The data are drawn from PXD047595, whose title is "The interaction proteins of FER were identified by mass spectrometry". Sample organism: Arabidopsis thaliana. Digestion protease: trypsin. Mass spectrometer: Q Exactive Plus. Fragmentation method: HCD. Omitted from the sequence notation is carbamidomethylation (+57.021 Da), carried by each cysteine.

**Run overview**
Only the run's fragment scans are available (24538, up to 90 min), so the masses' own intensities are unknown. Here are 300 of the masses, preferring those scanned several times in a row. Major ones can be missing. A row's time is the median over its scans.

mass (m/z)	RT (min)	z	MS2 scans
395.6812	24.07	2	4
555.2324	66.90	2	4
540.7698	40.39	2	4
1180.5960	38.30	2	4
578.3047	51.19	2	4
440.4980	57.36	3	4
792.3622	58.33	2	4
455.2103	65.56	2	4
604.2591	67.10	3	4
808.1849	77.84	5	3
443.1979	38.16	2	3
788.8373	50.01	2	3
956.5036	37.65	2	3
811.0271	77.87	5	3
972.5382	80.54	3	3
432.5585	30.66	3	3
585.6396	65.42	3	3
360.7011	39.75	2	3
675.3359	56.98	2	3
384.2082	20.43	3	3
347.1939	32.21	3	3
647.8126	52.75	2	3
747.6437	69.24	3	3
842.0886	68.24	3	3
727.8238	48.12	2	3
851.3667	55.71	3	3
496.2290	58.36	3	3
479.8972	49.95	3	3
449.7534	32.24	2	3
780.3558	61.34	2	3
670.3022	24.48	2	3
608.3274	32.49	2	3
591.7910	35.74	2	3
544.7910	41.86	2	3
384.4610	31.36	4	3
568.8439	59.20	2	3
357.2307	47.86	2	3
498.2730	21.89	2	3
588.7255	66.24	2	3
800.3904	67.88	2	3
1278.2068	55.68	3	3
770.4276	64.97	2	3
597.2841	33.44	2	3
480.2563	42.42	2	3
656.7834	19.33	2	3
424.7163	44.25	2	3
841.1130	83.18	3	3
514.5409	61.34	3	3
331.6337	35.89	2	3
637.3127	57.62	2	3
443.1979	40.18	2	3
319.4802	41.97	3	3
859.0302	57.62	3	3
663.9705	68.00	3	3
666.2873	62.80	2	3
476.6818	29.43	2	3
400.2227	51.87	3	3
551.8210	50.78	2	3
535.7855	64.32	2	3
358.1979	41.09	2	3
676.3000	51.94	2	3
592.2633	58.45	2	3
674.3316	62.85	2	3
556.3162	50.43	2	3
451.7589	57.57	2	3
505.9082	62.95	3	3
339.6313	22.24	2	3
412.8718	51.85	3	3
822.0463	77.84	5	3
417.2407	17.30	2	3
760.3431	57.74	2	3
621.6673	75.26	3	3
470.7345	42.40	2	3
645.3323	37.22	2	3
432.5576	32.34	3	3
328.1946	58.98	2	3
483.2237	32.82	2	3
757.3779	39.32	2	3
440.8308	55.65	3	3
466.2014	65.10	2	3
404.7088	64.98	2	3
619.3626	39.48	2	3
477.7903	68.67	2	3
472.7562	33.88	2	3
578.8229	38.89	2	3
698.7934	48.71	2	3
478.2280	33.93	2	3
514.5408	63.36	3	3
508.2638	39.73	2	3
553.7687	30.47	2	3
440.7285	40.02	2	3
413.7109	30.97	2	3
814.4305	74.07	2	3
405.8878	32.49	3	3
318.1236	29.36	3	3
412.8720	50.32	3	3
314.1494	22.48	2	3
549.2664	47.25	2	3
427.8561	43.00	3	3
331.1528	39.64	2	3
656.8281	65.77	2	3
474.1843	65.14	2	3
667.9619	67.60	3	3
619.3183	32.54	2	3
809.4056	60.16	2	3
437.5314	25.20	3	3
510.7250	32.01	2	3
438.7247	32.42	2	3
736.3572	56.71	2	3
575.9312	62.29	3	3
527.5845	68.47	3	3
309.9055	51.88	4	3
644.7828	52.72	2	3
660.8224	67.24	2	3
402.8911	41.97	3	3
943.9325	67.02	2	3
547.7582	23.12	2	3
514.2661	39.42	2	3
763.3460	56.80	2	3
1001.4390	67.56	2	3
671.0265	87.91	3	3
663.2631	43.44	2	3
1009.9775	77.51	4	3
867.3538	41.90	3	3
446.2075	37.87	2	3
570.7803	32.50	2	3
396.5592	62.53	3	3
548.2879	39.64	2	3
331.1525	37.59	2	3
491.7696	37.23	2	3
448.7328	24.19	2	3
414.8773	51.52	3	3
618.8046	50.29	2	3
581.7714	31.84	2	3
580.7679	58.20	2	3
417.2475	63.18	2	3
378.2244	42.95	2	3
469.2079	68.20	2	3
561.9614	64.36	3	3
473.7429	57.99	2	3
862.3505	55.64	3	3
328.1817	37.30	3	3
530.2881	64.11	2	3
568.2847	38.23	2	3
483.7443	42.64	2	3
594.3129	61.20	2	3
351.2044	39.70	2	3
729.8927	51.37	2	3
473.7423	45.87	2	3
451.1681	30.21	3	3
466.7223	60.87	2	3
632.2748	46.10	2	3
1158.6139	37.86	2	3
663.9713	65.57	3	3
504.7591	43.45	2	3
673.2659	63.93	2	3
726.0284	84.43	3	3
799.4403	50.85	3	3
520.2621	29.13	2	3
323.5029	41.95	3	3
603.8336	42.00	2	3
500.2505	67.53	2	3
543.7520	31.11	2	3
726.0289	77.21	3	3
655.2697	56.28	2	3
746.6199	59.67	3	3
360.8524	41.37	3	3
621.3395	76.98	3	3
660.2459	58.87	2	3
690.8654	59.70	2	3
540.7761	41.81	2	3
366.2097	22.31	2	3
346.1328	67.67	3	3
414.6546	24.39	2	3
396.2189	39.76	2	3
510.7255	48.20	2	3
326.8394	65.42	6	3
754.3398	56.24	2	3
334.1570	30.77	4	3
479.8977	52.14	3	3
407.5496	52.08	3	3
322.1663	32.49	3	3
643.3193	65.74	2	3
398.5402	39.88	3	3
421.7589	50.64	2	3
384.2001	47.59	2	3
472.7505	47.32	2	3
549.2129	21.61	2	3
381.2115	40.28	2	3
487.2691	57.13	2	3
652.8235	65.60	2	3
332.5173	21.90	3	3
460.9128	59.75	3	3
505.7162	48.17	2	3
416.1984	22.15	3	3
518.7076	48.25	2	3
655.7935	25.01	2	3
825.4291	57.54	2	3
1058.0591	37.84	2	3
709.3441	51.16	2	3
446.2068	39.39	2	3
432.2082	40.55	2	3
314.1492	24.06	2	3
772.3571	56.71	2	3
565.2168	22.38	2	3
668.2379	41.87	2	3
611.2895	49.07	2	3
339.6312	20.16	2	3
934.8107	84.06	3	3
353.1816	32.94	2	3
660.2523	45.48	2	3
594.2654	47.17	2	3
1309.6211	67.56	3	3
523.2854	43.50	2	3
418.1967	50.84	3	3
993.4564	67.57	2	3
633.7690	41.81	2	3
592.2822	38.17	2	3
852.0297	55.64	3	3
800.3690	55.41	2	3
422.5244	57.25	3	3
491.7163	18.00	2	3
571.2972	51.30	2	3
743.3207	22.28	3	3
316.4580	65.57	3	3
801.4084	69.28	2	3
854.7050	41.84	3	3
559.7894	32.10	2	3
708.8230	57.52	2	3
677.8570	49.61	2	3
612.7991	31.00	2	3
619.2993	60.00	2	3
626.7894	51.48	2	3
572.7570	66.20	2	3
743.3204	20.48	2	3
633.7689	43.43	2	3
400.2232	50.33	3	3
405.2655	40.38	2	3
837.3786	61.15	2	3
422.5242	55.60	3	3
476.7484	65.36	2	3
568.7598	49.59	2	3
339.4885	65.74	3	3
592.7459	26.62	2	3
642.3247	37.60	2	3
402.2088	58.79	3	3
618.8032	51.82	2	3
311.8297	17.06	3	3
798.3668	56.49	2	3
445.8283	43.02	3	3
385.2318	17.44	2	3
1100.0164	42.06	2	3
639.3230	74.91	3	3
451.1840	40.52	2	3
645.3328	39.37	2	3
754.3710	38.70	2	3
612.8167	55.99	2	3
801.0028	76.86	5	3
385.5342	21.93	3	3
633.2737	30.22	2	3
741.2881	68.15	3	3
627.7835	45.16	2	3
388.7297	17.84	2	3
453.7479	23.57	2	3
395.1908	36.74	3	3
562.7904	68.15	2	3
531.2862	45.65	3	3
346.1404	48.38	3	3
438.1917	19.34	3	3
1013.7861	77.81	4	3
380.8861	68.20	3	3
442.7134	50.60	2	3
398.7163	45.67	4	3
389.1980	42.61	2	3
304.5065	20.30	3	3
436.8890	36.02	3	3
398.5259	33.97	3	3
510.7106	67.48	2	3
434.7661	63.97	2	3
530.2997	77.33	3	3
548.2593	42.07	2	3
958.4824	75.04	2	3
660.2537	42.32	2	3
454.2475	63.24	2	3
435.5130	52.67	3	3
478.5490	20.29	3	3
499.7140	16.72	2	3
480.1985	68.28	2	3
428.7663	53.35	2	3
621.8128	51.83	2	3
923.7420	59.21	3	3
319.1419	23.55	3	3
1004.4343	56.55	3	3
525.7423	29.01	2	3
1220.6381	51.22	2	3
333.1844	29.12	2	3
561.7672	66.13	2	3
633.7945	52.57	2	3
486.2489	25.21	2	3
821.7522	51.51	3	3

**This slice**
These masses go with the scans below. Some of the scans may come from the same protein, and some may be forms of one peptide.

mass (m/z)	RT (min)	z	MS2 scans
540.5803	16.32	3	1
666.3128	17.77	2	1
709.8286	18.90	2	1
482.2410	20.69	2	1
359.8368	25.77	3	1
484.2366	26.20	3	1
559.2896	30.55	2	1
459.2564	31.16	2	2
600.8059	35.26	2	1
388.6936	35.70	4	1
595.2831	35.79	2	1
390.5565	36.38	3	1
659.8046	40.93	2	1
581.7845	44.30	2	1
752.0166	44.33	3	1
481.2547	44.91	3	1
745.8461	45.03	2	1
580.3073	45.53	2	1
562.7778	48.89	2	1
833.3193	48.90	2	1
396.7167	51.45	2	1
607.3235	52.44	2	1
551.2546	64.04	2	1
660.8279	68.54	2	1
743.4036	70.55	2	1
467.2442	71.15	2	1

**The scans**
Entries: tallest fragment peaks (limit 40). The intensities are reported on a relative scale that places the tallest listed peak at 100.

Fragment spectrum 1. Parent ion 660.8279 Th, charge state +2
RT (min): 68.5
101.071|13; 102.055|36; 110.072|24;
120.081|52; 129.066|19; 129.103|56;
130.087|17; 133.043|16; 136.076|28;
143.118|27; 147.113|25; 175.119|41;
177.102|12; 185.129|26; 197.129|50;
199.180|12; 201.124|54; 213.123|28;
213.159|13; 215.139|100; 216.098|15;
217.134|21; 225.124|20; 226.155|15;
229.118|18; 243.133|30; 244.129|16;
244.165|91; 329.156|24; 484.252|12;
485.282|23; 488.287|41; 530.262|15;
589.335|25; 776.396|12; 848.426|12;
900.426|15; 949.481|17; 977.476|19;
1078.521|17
Call: EIETCVTPFPK (0.99)
Fragment ions: 215.139 is a2; 244.165 is y2; 129.103 is y1-H2O; 201.124 is internal VT; 120.081 is imm. F; 488.287 is y4; 102.055 is a1; 243.133 is b2; 589.335 is y5; 147.113 is y1; 225.124 is b2-H2O; 1078.521 is y9; 130.087 is y1-NH3; 949.481 is y8; 133.043 is imm. C(cam); 226.155 is y2-H2O; 848.426 is y7

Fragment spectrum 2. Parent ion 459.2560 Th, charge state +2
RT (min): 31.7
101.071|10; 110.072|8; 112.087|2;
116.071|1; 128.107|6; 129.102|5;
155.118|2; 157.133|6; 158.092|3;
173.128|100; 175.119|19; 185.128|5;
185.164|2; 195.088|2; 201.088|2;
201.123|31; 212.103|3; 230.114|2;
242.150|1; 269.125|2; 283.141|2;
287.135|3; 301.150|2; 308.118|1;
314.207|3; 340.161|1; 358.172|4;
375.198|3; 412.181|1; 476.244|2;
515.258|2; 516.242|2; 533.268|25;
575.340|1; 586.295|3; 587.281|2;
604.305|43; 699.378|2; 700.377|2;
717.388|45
Call: TVIAGTAER (0.99)
Fragment ions: 173.128 is a2; 717.388 is y7; 604.305 is y6; 201.123 is b2; 533.268 is y5; 175.119 is y1; 157.133 is internal IA-CO; 185.128 is internal IA; 358.172 is y3-NH3; 158.092 is y1-NH3; 287.135 is y2-NH3; 314.207 is b3; 375.198 is y3; 586.295 is y6-H2O; 201.088 is internal AE; 516.242 is y5-NH3; 476.244 is y4; 587.281 is y6-NH3; 230.114 is y4-NH3++; 515.258 is y5-H2O; 699.378 is y7-H2O; 301.150 is internal AGTA; 112.087 is imm. R-NH3; 242.150 is internal IAG

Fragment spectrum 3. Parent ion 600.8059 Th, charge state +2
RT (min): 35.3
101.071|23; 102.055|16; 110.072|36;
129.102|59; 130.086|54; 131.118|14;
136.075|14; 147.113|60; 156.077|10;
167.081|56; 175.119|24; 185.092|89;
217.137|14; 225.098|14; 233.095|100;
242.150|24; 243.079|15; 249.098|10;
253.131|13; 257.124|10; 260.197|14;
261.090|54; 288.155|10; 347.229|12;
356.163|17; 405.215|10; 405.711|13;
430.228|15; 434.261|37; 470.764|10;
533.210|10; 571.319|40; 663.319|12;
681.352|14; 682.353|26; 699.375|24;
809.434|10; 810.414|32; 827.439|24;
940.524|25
Call: EMLQQHSSLK (0.99)
Fragment ions: 233.095 is a2; 147.113 is y1; 129.102 is y1-H2O; 130.086 is y1-NH3; 261.090 is b2; 571.319 is y5; 434.261 is y4; 110.072 is imm. H; 810.414 is y7-NH3; 682.353 is y6-NH3; 940.524 is y8; 827.439 is y7; 699.375 is y6; 242.150 is internal LQ; 101.071 is imm. Q; 356.163 is b3-H2O; 102.055 is a1; 243.079 is b2-H2O; 260.197 is y2; 225.098 is internal HS; 405.711 is y7-NH3++; 347.229 is y3; 809.434 is y7-H2O; 288.155 is internal SSL; 405.215 is y7-H2O++; 470.764 is y8++; 257.124 is internal QQ

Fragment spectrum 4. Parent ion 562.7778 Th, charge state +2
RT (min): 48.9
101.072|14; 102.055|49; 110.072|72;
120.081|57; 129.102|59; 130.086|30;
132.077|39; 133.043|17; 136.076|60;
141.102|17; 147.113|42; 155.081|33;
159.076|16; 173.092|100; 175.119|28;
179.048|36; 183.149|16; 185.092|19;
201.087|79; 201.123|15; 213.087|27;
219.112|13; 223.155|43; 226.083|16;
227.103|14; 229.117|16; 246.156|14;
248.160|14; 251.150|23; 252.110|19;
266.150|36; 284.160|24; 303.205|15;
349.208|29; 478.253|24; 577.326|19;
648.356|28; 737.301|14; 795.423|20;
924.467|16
Call: AEEFAVETTK (0.99)
Fragment ions: 173.092 is a2; 201.087 is b2; 129.102 is y1-H2O; 120.081 is imm. F; 102.055 is imm. E; 147.113 is y1; 130.086 is y1-NH3; 349.208 is y3; 648.356 is y6; 478.253 is y4; 795.423 is y7; 924.467 is y8; 248.160 is y2

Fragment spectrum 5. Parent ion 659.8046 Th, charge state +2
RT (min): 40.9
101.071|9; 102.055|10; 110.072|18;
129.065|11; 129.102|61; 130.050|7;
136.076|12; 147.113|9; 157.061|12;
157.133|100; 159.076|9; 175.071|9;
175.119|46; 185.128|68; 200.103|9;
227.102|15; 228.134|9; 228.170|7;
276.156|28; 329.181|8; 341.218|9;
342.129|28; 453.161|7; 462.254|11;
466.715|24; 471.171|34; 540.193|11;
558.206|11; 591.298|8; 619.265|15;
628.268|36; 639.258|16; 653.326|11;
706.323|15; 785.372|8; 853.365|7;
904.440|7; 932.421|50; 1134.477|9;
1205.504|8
Call: IASDPEDESVKE (0.99)
Fragment ions: 157.133 is a2; 185.128 is b2; 932.421 is y8; 471.171 is internal PEDE; 342.129 is internal DPE; 276.156 is y2; 466.715 is y8++; 227.102 is internal PE; 706.323 is y6; 558.206 is internal PEDES; 462.254 is y4; 102.055 is imm. E; 1134.477 is y10; 159.076 is internal AS; 1205.504 is y11; 591.298 is y5; 228.170 is internal VK; 130.050 is y1-H2O

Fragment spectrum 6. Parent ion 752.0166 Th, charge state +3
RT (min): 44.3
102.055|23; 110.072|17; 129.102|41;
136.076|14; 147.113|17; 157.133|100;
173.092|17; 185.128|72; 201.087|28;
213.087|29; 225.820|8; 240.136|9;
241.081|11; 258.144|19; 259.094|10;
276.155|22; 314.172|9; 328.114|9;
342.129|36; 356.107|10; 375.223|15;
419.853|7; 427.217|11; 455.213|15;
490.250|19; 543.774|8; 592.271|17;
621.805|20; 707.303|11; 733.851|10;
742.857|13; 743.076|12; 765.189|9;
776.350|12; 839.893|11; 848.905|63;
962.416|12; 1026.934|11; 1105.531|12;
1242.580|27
Call: LAEEDPDEIHDDEKKDVEK (0.99)
Fragment ions: 157.133 is a2; 185.128 is b2; 848.905 is y14++; 129.102 is y1-H2O; 342.129 is internal EDP; 213.087 is internal DP; 201.087 is internal AE; 102.055 is imm. E; 276.155 is y2; 621.805 is y10++; 258.144 is y2-H2O; 490.250 is y4; 592.271 is internal PDEIH; 110.072 is imm. H; 173.092 is internal AE-CO; 147.113 is y1; 375.223 is y3; 455.213 is internal PDEI; 742.857 is y12++; 1105.531 is y9; 707.303 is internal PDEIHD; 241.081 is internal EE-H2O; 839.893 is y14-H2O++; 259.094 is internal EE; 314.172 is b3; 328.114 is internal DPD

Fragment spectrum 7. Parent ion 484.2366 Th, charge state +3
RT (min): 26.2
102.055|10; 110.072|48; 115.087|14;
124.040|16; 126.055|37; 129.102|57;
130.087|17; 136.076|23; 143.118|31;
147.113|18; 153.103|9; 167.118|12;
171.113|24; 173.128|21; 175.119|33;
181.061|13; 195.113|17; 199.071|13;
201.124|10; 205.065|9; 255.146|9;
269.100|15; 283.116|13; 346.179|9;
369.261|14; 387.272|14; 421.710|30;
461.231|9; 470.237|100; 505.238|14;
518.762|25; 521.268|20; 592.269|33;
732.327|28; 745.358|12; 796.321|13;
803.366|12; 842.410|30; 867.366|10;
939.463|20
Call: ESTPPPPSHSATSR (0.90)
Fragment ions: 470.237 is y9++; 110.072 is imm. H; 175.119 is y1; 421.710 is y8++; 842.410 is y8; 518.762 is y10++; 521.268 is y5; 939.463 is y9; 195.113 is internal PP; 199.071 is b2-H2O; 167.118 is internal PP-CO; 745.358 is y7; 102.055 is a1; 461.231 is y9-H2O++

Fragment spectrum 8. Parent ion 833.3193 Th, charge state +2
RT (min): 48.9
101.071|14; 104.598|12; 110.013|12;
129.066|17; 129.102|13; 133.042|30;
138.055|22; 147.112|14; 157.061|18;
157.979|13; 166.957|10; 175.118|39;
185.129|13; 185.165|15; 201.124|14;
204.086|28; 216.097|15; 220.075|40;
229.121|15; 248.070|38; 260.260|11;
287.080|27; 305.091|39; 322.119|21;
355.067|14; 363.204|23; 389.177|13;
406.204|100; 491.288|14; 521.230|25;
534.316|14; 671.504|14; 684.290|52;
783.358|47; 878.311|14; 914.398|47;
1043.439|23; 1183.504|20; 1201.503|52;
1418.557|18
Call: CSGCGTEMVYDSGSR (0.99)
Fragment ions: 406.204 is y4; 684.290 is y6; 1201.503 is y11; 914.398 is y8; 783.358 is y7; 220.075 is a2; 175.118 is y1; 305.091 is b3; 248.070 is b2; 133.042 is a1; 287.080 is b3-H2O; 521.230 is y5; 1043.439 is y9; 1183.504 is y11-H2O; 1418.557 is y13; 389.177 is y4-NH3

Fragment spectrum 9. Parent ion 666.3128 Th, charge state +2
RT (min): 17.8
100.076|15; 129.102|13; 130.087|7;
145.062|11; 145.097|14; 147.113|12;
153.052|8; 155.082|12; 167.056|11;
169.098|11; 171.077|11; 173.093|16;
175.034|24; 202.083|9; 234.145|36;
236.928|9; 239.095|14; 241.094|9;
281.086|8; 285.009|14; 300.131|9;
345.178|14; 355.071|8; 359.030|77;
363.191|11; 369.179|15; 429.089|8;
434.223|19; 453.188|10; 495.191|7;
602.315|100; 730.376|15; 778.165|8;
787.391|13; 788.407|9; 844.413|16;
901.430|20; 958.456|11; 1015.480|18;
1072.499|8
Call: ATSGGGGGGGAPAAESK (0.99)
Fragment ions: 602.315 is y6; 234.145 is y2; 901.430 is y11; 434.223 is y4; 1015.480 is y13; 844.413 is y10; 173.093 is b2; 369.179 is internal PAAE; 730.376 is y8; 145.097 is a2; 345.178 is y3-H2O; 129.102 is y1-H2O; 787.391 is y9; 155.082 is b2-H2O; 147.113 is y1; 169.098 is internal AP; 958.456 is y12; 145.062 is internal SG; 363.191 is y3; 202.083 is internal SGG; 1072.499 is y14; 130.087 is y1-NH3

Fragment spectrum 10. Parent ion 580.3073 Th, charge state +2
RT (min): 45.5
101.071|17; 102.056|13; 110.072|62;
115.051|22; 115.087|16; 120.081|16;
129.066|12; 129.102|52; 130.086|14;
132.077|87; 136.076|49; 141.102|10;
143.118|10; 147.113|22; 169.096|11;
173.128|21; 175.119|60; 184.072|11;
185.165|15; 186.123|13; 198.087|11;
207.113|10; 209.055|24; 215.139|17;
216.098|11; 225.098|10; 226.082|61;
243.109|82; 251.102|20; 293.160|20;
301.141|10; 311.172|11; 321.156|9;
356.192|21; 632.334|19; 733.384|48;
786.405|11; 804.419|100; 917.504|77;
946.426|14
Call: NQLATNTLER (0.99)
Fragment ions: 804.419 is y7; 243.109 is b2; 917.504 is y8; 226.082 is b2-NH3; 175.119 is y1; 733.384 is y6; 356.192 is b3; 632.334 is y5; 215.139 is internal TL; 101.071 is imm. Q; 102.056 is imm. E; 786.405 is y7-H2O; 198.087 is internal TN-H2O; 216.098 is internal TN; 225.098 is b2-H2O

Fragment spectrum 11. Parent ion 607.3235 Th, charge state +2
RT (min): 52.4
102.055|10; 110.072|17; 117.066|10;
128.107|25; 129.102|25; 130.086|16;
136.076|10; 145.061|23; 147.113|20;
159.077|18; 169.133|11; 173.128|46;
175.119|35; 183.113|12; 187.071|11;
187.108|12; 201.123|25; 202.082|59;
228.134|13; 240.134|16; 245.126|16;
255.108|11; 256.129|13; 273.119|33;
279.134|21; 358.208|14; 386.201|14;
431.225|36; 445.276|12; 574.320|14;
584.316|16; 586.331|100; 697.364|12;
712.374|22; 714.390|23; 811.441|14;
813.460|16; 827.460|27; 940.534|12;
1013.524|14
Call: VTGEGPVENLAK (0.90)
Fragment ions: 173.128 is a2; 827.460 is y8; 201.123 is b2; 129.102 is y1-H2O; 147.113 is y1; 130.086 is y1-NH3; 240.134 is b3-H2O; 1013.524 is y10; 574.320 is y5; 445.276 is y4; 183.113 is b2-H2O; 102.055 is imm. E

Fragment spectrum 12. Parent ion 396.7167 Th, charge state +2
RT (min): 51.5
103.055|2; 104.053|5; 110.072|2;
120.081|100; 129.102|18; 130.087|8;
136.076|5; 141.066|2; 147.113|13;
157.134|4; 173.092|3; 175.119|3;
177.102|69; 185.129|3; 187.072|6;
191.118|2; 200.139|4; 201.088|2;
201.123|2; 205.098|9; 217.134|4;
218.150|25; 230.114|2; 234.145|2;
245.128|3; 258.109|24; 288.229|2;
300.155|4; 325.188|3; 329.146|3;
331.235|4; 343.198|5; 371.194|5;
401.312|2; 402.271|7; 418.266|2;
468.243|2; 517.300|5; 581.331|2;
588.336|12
Call: GFADAIAK (0.99)
Fragment ions: 120.081 is imm. F; 177.102 is a2; 218.150 is y2; 258.109 is internal ADA; 129.102 is y1-H2O; 147.113 is y1; 588.336 is y6; 205.098 is b2; 130.087 is y1-NH3; 402.271 is y4; 187.072 is internal AD; 371.194 is internal ADAI; 517.300 is y5; 200.139 is y2-H2O; 331.235 is y3; 300.155 is internal DAI; 157.134 is internal AI-CO; 185.129 is internal AI; 201.123 is y2-NH3

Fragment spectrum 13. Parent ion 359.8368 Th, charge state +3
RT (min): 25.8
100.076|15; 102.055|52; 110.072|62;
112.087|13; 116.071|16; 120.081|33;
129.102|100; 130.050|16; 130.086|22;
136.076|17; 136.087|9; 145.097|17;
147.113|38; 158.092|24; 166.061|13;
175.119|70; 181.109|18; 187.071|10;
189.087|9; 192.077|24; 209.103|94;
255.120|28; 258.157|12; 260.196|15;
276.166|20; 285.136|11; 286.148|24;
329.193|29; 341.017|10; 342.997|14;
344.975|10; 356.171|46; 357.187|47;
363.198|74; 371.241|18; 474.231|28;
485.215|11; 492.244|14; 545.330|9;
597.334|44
Call: AHFETESTR (0.99)
Fragment ions: 209.103 is b2; 363.198 is y3; 175.119 is y1; 110.072 is imm. H; 102.055 is imm. E; 356.171 is b3; 120.081 is imm. F; 474.231 is y4-H2O; 158.092 is y1-NH3; 276.166 is y2; 181.109 is a2; 492.244 is y4; 112.087 is imm. R-NH3; 258.157 is y2-H2O; 485.215 is b4; 285.136 is internal HF; 189.087 is internal ST

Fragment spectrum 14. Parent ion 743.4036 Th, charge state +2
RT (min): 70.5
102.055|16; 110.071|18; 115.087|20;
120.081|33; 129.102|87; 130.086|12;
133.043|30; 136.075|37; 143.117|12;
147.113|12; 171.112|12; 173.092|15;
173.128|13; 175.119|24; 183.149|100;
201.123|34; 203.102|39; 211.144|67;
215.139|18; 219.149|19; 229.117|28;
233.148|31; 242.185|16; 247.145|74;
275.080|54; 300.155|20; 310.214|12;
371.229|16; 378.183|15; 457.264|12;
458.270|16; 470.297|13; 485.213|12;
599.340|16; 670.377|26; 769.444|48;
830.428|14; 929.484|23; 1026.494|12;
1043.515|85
Call: LKEVEAVCNPIIT (0.99)
Fragment ions: 1043.515 is b9; 769.444 is b7; 233.148 is y2; 133.043 is imm. C(cam); 670.377 is b6; 929.484 is b8; 300.155 is internal VEA; 215.139 is y2-H2O; 242.185 is b2; 102.055 is y1-H2O; 371.229 is b3; 599.340 is b5; 470.297 is b4; 1026.494 is b9-NH3

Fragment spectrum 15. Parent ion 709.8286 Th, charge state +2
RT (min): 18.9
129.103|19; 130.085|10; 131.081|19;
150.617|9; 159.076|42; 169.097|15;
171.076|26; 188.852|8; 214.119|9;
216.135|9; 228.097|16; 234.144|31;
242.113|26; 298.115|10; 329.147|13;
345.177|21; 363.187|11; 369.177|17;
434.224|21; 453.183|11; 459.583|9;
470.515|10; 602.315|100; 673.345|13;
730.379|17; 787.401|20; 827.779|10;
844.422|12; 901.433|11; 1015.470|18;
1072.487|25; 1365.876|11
Compared with scan 9, the neutral mass is about 87.03 Da heavier. Shared peaks include scan 9's y4, y6, y8, y9, y10, y11, y13 and y14.
Call: SATSGGGGGGGAPAAESK (0.99)
Fragment ions: 602.315 is y6; 159.076 is b2; 234.144 is y2; 242.113 is b3-H2O; 1072.487 is y14; 434.224 is y4; 345.177 is y3-H2O; 787.401 is y9; 129.103 is y1-H2O; 131.081 is a2; 1015.470 is y13; 730.379 is y8; 369.177 is internal PAAE; 169.097 is internal AP; 329.147 is b4-H2O; 673.345 is y7; 844.422 is y10; 901.433 is y11; 363.187 is y3; 130.085 is y1-NH3; 216.135 is y2-H2O

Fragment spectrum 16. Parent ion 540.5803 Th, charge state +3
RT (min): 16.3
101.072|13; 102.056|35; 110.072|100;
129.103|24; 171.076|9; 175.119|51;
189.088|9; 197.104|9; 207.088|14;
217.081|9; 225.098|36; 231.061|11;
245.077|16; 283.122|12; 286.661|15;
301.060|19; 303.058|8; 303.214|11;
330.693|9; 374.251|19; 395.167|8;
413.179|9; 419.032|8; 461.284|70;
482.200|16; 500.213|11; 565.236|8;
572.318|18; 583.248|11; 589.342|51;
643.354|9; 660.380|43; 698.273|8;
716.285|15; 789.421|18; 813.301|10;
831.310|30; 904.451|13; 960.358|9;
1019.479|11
Call: HSTSSTDDEAQSAKR (0.99)
Fragment ions: 110.072 is imm. H; 461.284 is y4; 175.119 is y1; 589.342 is y5; 660.380 is y6; 225.098 is b2; 102.056 is imm. E; 831.310 is b8; 374.251 is y3; 572.318 is y5-NH3; 789.421 is y7; 482.200 is b5-H2O; 245.077 is internal DE; 716.285 is b7; 286.661 is y5-NH3++; 207.088 is b2-H2O; 101.072 is imm. Q; 904.451 is y8; 583.248 is b6-H2O; 303.214 is y2; 231.061 is internal DD; 1019.479 is y9; 500.213 is b5; 813.301 is b8-H2O; 217.081 is internal TD; 643.354 is y6-NH3; 330.693 is y6++; 197.104 is a2; 960.358 is b9; 189.088 is internal ST; 171.076 is internal ST-H2O; 413.179 is b4; 395.167 is b4-H2O; 698.273 is b7-H2O

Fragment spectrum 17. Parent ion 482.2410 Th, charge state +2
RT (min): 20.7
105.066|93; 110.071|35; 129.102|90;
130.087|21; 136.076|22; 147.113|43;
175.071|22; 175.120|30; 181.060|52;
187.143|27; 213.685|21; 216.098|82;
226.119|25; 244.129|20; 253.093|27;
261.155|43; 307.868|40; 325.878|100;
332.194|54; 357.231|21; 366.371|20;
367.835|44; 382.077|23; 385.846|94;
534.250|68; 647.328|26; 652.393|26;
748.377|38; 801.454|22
Call: SQTLSDANK (0.99)
Fragment ions: 129.102 is y1-H2O; 216.098 is b2; 534.250 is y5; 332.194 is y3; 147.113 is y1; 261.155 is y2; 748.377 is y7; 647.328 is y6; 130.087 is y1-NH3; 244.129 is y2-NH3

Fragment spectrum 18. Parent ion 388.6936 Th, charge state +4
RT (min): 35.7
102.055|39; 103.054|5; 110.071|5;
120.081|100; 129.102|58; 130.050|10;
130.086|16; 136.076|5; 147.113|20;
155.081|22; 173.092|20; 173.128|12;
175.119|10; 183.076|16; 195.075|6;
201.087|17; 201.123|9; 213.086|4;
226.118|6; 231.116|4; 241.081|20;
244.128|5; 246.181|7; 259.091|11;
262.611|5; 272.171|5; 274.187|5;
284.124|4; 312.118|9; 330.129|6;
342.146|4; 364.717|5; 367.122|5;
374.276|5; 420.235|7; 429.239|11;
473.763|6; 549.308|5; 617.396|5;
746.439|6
Call: EAEEFAEEDKKVK (0.99)
Fragment ions: 120.081 is imm. F; 129.102 is y1-H2O; 102.055 is a1; 241.081 is internal EE-H2O; 173.092 is a2; 147.113 is y1; 201.087 is b2; 130.086 is y1-NH3; 183.076 is b2-H2O; 429.239 is y7-H2O++; 259.091 is internal EE; 312.118 is b3-H2O; 246.181 is y2; 746.439 is y6; 473.763 is y8++; 330.129 is b3; 244.128 is internal DK; 374.276 is y3; 617.396 is y5; 364.717 is y6-H2O++

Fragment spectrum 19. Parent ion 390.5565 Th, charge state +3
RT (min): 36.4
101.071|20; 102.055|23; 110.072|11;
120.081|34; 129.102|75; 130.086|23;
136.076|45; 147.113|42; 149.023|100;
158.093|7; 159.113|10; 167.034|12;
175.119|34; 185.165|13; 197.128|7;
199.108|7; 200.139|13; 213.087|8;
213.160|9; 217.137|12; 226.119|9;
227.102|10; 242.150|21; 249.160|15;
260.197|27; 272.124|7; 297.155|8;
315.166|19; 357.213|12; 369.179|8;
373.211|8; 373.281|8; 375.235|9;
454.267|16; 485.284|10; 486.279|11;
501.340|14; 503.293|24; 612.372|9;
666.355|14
Call: AKDPEQGALLK (0.99)
Fragment ions: 129.102 is y1-H2O; 147.113 is y1; 260.197 is y2; 102.055 is imm. E; 130.086 is y1-NH3; 242.150 is internal GAL; 101.071 is imm. Q; 315.166 is b3; 501.340 is y5; 200.139 is b2; 612.372 is y6-NH3; 373.281 is y3; 297.155 is b3-H2O

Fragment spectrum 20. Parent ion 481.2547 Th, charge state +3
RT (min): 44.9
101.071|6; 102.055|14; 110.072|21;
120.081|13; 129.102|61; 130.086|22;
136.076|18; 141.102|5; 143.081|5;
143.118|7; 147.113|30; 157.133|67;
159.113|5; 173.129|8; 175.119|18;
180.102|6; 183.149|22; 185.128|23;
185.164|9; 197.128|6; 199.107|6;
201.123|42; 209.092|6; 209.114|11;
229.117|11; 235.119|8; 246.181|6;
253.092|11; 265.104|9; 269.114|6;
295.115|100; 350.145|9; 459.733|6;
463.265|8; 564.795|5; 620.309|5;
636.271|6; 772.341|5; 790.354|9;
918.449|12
Call: ALEPIKDNDEAVK (0.99)
Fragment ions: 157.133 is a2; 129.102 is y1-H2O; 147.113 is y1; 185.128 is b2; 130.086 is y1-NH3; 102.055 is imm. E; 918.449 is y8; 790.354 is y7; 246.181 is y2; 459.733 is y8++; 564.795 is y10++; 159.113 is y3++; 620.309 is y11-H2O++; 772.341 is y7-H2O

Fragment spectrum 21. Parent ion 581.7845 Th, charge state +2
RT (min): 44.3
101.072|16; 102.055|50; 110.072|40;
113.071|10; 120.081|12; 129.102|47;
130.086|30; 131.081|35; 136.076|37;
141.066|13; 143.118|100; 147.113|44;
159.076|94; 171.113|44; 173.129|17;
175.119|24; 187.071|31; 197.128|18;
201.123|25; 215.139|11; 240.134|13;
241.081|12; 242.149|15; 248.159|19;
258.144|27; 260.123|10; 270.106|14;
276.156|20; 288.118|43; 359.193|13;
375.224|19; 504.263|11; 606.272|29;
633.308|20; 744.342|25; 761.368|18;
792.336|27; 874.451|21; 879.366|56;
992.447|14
Call: GILSGEGGDETK (0.98)
Fragment ions: 143.118 is a2; 879.366 is y9; 102.055 is imm. E; 129.102 is y1-H2O; 147.113 is y1; 171.113 is b2; 130.086 is y1-NH3; 606.272 is y6; 258.144 is internal LSG; 792.336 is y8; 248.159 is y2; 992.447 is y10; 240.134 is internal LSG-H2O; 359.193 is y3-H2O
Another precursor seems to contribute: TGELQEEVEK (2+), giving 159.076 is b2; 276.156 is y2; 288.118 is b3; 375.224 is y3; 504.263 is y4; 633.308 is y5; 761.368 is y6; 874.451 is y7

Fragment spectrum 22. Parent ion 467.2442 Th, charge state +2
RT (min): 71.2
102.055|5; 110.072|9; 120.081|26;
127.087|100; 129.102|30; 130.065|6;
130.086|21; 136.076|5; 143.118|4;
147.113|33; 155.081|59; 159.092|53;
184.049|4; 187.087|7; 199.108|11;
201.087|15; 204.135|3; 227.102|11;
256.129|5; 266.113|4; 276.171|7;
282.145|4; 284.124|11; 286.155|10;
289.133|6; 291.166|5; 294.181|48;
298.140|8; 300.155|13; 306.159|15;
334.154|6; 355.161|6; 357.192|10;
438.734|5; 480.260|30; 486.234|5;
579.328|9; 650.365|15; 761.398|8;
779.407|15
Call: GPEAVWFK (0.99)
Fragment ions: 127.087 is a2; 155.081 is b2; 159.092 is imm. W; 294.181 is y2; 147.113 is y1; 129.102 is y1-H2O; 480.260 is y3; 120.081 is imm. F; 130.086 is y1-NH3; 201.087 is internal EA; 779.407 is y6; 306.159 is internal WF-CO; 650.365 is y5; 300.155 is internal EAV; 227.102 is internal PE; 199.108 is internal PE-CO; 284.124 is b3; 286.155 is internal VW; 357.192 is internal AVW; 579.328 is y4; 761.398 is y6-H2O; 298.140 is internal PEA; 276.171 is y2-H2O; 355.161 is b4; 334.154 is internal WF; 438.734 is y7++; 102.055 is imm. E; 256.129 is a3; 486.234 is internal EAVW; 282.145 is internal EAV-H2O; 266.113 is b3-H2O

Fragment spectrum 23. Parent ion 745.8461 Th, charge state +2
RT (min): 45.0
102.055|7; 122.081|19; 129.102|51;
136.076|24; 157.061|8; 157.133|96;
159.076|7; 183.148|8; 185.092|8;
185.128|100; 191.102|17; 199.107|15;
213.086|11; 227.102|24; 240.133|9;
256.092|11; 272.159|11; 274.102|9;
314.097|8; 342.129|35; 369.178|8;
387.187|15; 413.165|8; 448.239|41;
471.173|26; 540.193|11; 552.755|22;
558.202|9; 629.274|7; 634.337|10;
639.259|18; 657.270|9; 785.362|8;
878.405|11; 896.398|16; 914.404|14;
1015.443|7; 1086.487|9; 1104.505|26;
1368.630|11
Against scan 5, the neutral mass is about 172.08 Da heavier. Shared peaks include scan 5's b2. Moved by the same mass, divided by the ion's charge: scan 5's y2 to 448.239 (y4 here), y4 to 634.337 (y6 here), y6 to 878.405 (y8 here), y8 to 1104.505 (y10 here), y8++ to 552.755 (y10++ here).
Call: IASDPEDESVKETA (0.99)
Fragment ions: 185.128 is b2; 157.133 is a2; 448.239 is y4; 342.129 is internal DPE; 471.173 is internal PEDE; 1104.505 is y10; 227.102 is internal PE; 552.755 is y10++; 191.102 is y2; 199.107 is internal PE-CO; 387.187 is b4; 878.405 is y8; 272.159 is b3; 256.092 is internal ASD-H2O; 213.086 is internal DP; 634.337 is y6; 558.202 is internal PEDES; 1086.487 is y10-H2O; 657.270 is internal PEDESV; 274.102 is internal ASD; 185.092 is internal DP-CO; 369.178 is b4-H2O; 159.076 is internal AS; 102.055 is imm. E

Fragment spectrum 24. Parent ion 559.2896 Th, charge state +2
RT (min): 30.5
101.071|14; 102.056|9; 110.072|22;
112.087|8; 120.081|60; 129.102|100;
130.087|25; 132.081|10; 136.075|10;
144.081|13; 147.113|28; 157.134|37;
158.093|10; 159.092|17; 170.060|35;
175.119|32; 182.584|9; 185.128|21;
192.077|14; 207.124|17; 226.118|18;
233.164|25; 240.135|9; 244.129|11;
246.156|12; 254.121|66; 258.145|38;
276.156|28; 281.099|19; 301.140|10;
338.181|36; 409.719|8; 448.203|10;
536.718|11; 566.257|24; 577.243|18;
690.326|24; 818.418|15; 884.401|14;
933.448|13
Call: LADKLEGDEK (0.99)
Fragment ions: 129.102 is y1-H2O; 258.145 is y2-H2O; 157.134 is a2; 276.156 is y2; 147.113 is y1; 130.087 is y1-NH3; 690.326 is y6; 185.128 is b2; 577.243 is y5; 818.418 is y7; 933.448 is y8; 448.203 is y4; 102.056 is imm. E; 409.719 is y7++

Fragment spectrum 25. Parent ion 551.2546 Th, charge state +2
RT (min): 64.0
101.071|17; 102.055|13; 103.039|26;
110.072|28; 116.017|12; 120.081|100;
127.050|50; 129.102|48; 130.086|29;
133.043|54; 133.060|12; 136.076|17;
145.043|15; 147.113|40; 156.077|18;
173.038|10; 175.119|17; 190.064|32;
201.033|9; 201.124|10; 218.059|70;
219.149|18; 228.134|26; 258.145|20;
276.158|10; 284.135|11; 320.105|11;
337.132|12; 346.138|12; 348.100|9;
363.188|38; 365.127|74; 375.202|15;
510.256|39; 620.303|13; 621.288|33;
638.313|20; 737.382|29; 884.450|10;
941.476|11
Call: CGFVQFSEK (0.99)
Fragment ions: 120.081 is imm. F; 365.127 is b3; 218.059 is b2; 133.043 is a1; 129.102 is y1-H2O; 147.113 is y1; 510.256 is y4; 363.188 is y3; 621.288 is y5-NH3; 190.064 is a2; 130.086 is y1-NH3; 737.382 is y6; 228.134 is internal VQ; 638.313 is y5; 258.145 is y2-H2O; 101.071 is imm. Q; 375.202 is internal FVQ; 620.303 is y5-H2O; 102.055 is imm. E; 337.132 is a3; 941.476 is y8; 884.450 is y7; 276.158 is y2

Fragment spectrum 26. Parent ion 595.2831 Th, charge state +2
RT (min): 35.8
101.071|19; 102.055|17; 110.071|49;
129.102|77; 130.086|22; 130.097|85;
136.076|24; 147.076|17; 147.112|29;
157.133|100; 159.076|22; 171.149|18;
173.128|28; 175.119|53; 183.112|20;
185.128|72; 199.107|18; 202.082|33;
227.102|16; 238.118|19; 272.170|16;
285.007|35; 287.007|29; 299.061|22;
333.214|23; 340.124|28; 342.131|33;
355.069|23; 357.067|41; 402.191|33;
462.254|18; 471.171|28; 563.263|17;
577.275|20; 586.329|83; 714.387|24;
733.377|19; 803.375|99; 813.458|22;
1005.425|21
Compared with scan 5, this peptide measures about 129.04 Da lighter. Recurring here: scan 5's b2. Shifted by that mass: scan 5's y2 to 147.112 (y1 here), y4 to 333.214 (y3 here), y5 to 462.254 (y4 here), y6 to 577.275 (y5 here), y8 to 803.375 (y7 here).
Call: IASDPEDESVK (0.99)
Fragment ions: 157.133 is a2; 803.375 is y7; 129.102 is y1-H2O; 185.128 is b2; 402.191 is y7++; 342.131 is internal DPE; 147.112 is y1; 471.171 is internal PEDE; 333.214 is y3; 130.086 is y1-NH3; 1005.425 is y9; 577.275 is y5; 462.254 is y4; 102.055 is imm. E

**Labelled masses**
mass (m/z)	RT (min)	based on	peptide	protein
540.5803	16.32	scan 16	HSTSSTDDEAQSAKR	NAI2
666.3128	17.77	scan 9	ATSGGGGGGGAPAAESK	RPP2A
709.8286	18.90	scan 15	SATSGGGGGGGAPAAESK	RPP2A
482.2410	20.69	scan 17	SQTLSDANK	HSP90-7
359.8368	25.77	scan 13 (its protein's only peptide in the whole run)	AHFETESTR	T10O22.4 (Q9LM39) (rests on one peptide)
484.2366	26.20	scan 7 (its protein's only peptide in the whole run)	ESTPPPPSHSATSR	Uncharacterized protein At2g25800 (O82317) (rests on one peptide)
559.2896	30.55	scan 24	LADKLEGDEK	BIP2 (or a close relative)
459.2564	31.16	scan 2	TVIAGTAER	LHCB5
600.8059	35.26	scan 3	EMLQQHSSLK	HSP90-7
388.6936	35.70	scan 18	EAEEFAEEDKKVK	BIP2 (or a close relative)
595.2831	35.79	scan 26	IASDPEDESVK	HSP90-7
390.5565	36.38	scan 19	AKDPEQGALLK	LHCB5
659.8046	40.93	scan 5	IASDPEDESVKE	HSP90-7
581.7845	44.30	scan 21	GILSGEGGDETK	BIP2 (or a close relative)
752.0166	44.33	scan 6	LAEEDPDEIHDDEKKDVEK	HSP90-7
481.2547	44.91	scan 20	ALEPIKDNDEAVK	MTHFR1
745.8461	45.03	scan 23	IASDPEDESVKETA	HSP90-7
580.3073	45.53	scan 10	NQLATNTLER	TPT
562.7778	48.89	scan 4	AEEFAVETTK	NAI2
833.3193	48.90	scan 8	CSGCGTEMVYDSGSR	PGRL1B
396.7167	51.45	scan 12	GFADAIAK	TPT
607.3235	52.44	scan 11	VTGEGPVENLAK	LHCB5
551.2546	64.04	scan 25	CGFVQFSEK	RBP45B
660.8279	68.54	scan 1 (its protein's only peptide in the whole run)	EIETCVTPFPK	At4g18030 (rests on one peptide)
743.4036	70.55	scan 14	LKEVEAVCNPIIT	BIP2 (or a close relative)
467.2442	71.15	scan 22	GPEAVWFK	LHCB5

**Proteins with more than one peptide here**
- Scans 2, 11, 19 and 22: 4 peptides of Chlorophyll a-b binding protein CP26, chloroplastic (LHCB5, Q9XF89). These scans cover residues 142-149, 212-222, 245-256 and 268-276 of its 280 residues.
- Scans 3, 5, 6, 17, 23 and 26: 6 peptides of Endoplasmin homolog (HSP90-7, Q9STX5). These scans cover residues 456-465, 482-500, 690-698 and 724-737 of its 823 residues.
- Scans 4 and 16: 2 peptides of TSA1-like protein (NAI2, Q9LSB4). These scans cover residues 247-261 and 749-758 of its 772 residues.
- Scans 9 and 15: 2 peptides of Large ribosomal subunit protein P2z (RPP2A, P51407). These scans cover residues 77-94 of its 115 residues.
- Scans 10 and 12: 2 peptides of Triose phosphate/phosphate translocator TPT, chloroplastic (TPT, Q9ZSR7). These scans cover residues 309-316 and 337-346 of its 410 residues.
- Scans 14, 18, 21 and 24: 4 peptides of Heat shock 70 kDa protein BIP2 (BIP2, Q39043). These scans cover residues 409-420, 552-564, 590-599 and 628-640 of its 668 residues. Each could also come from a close relative.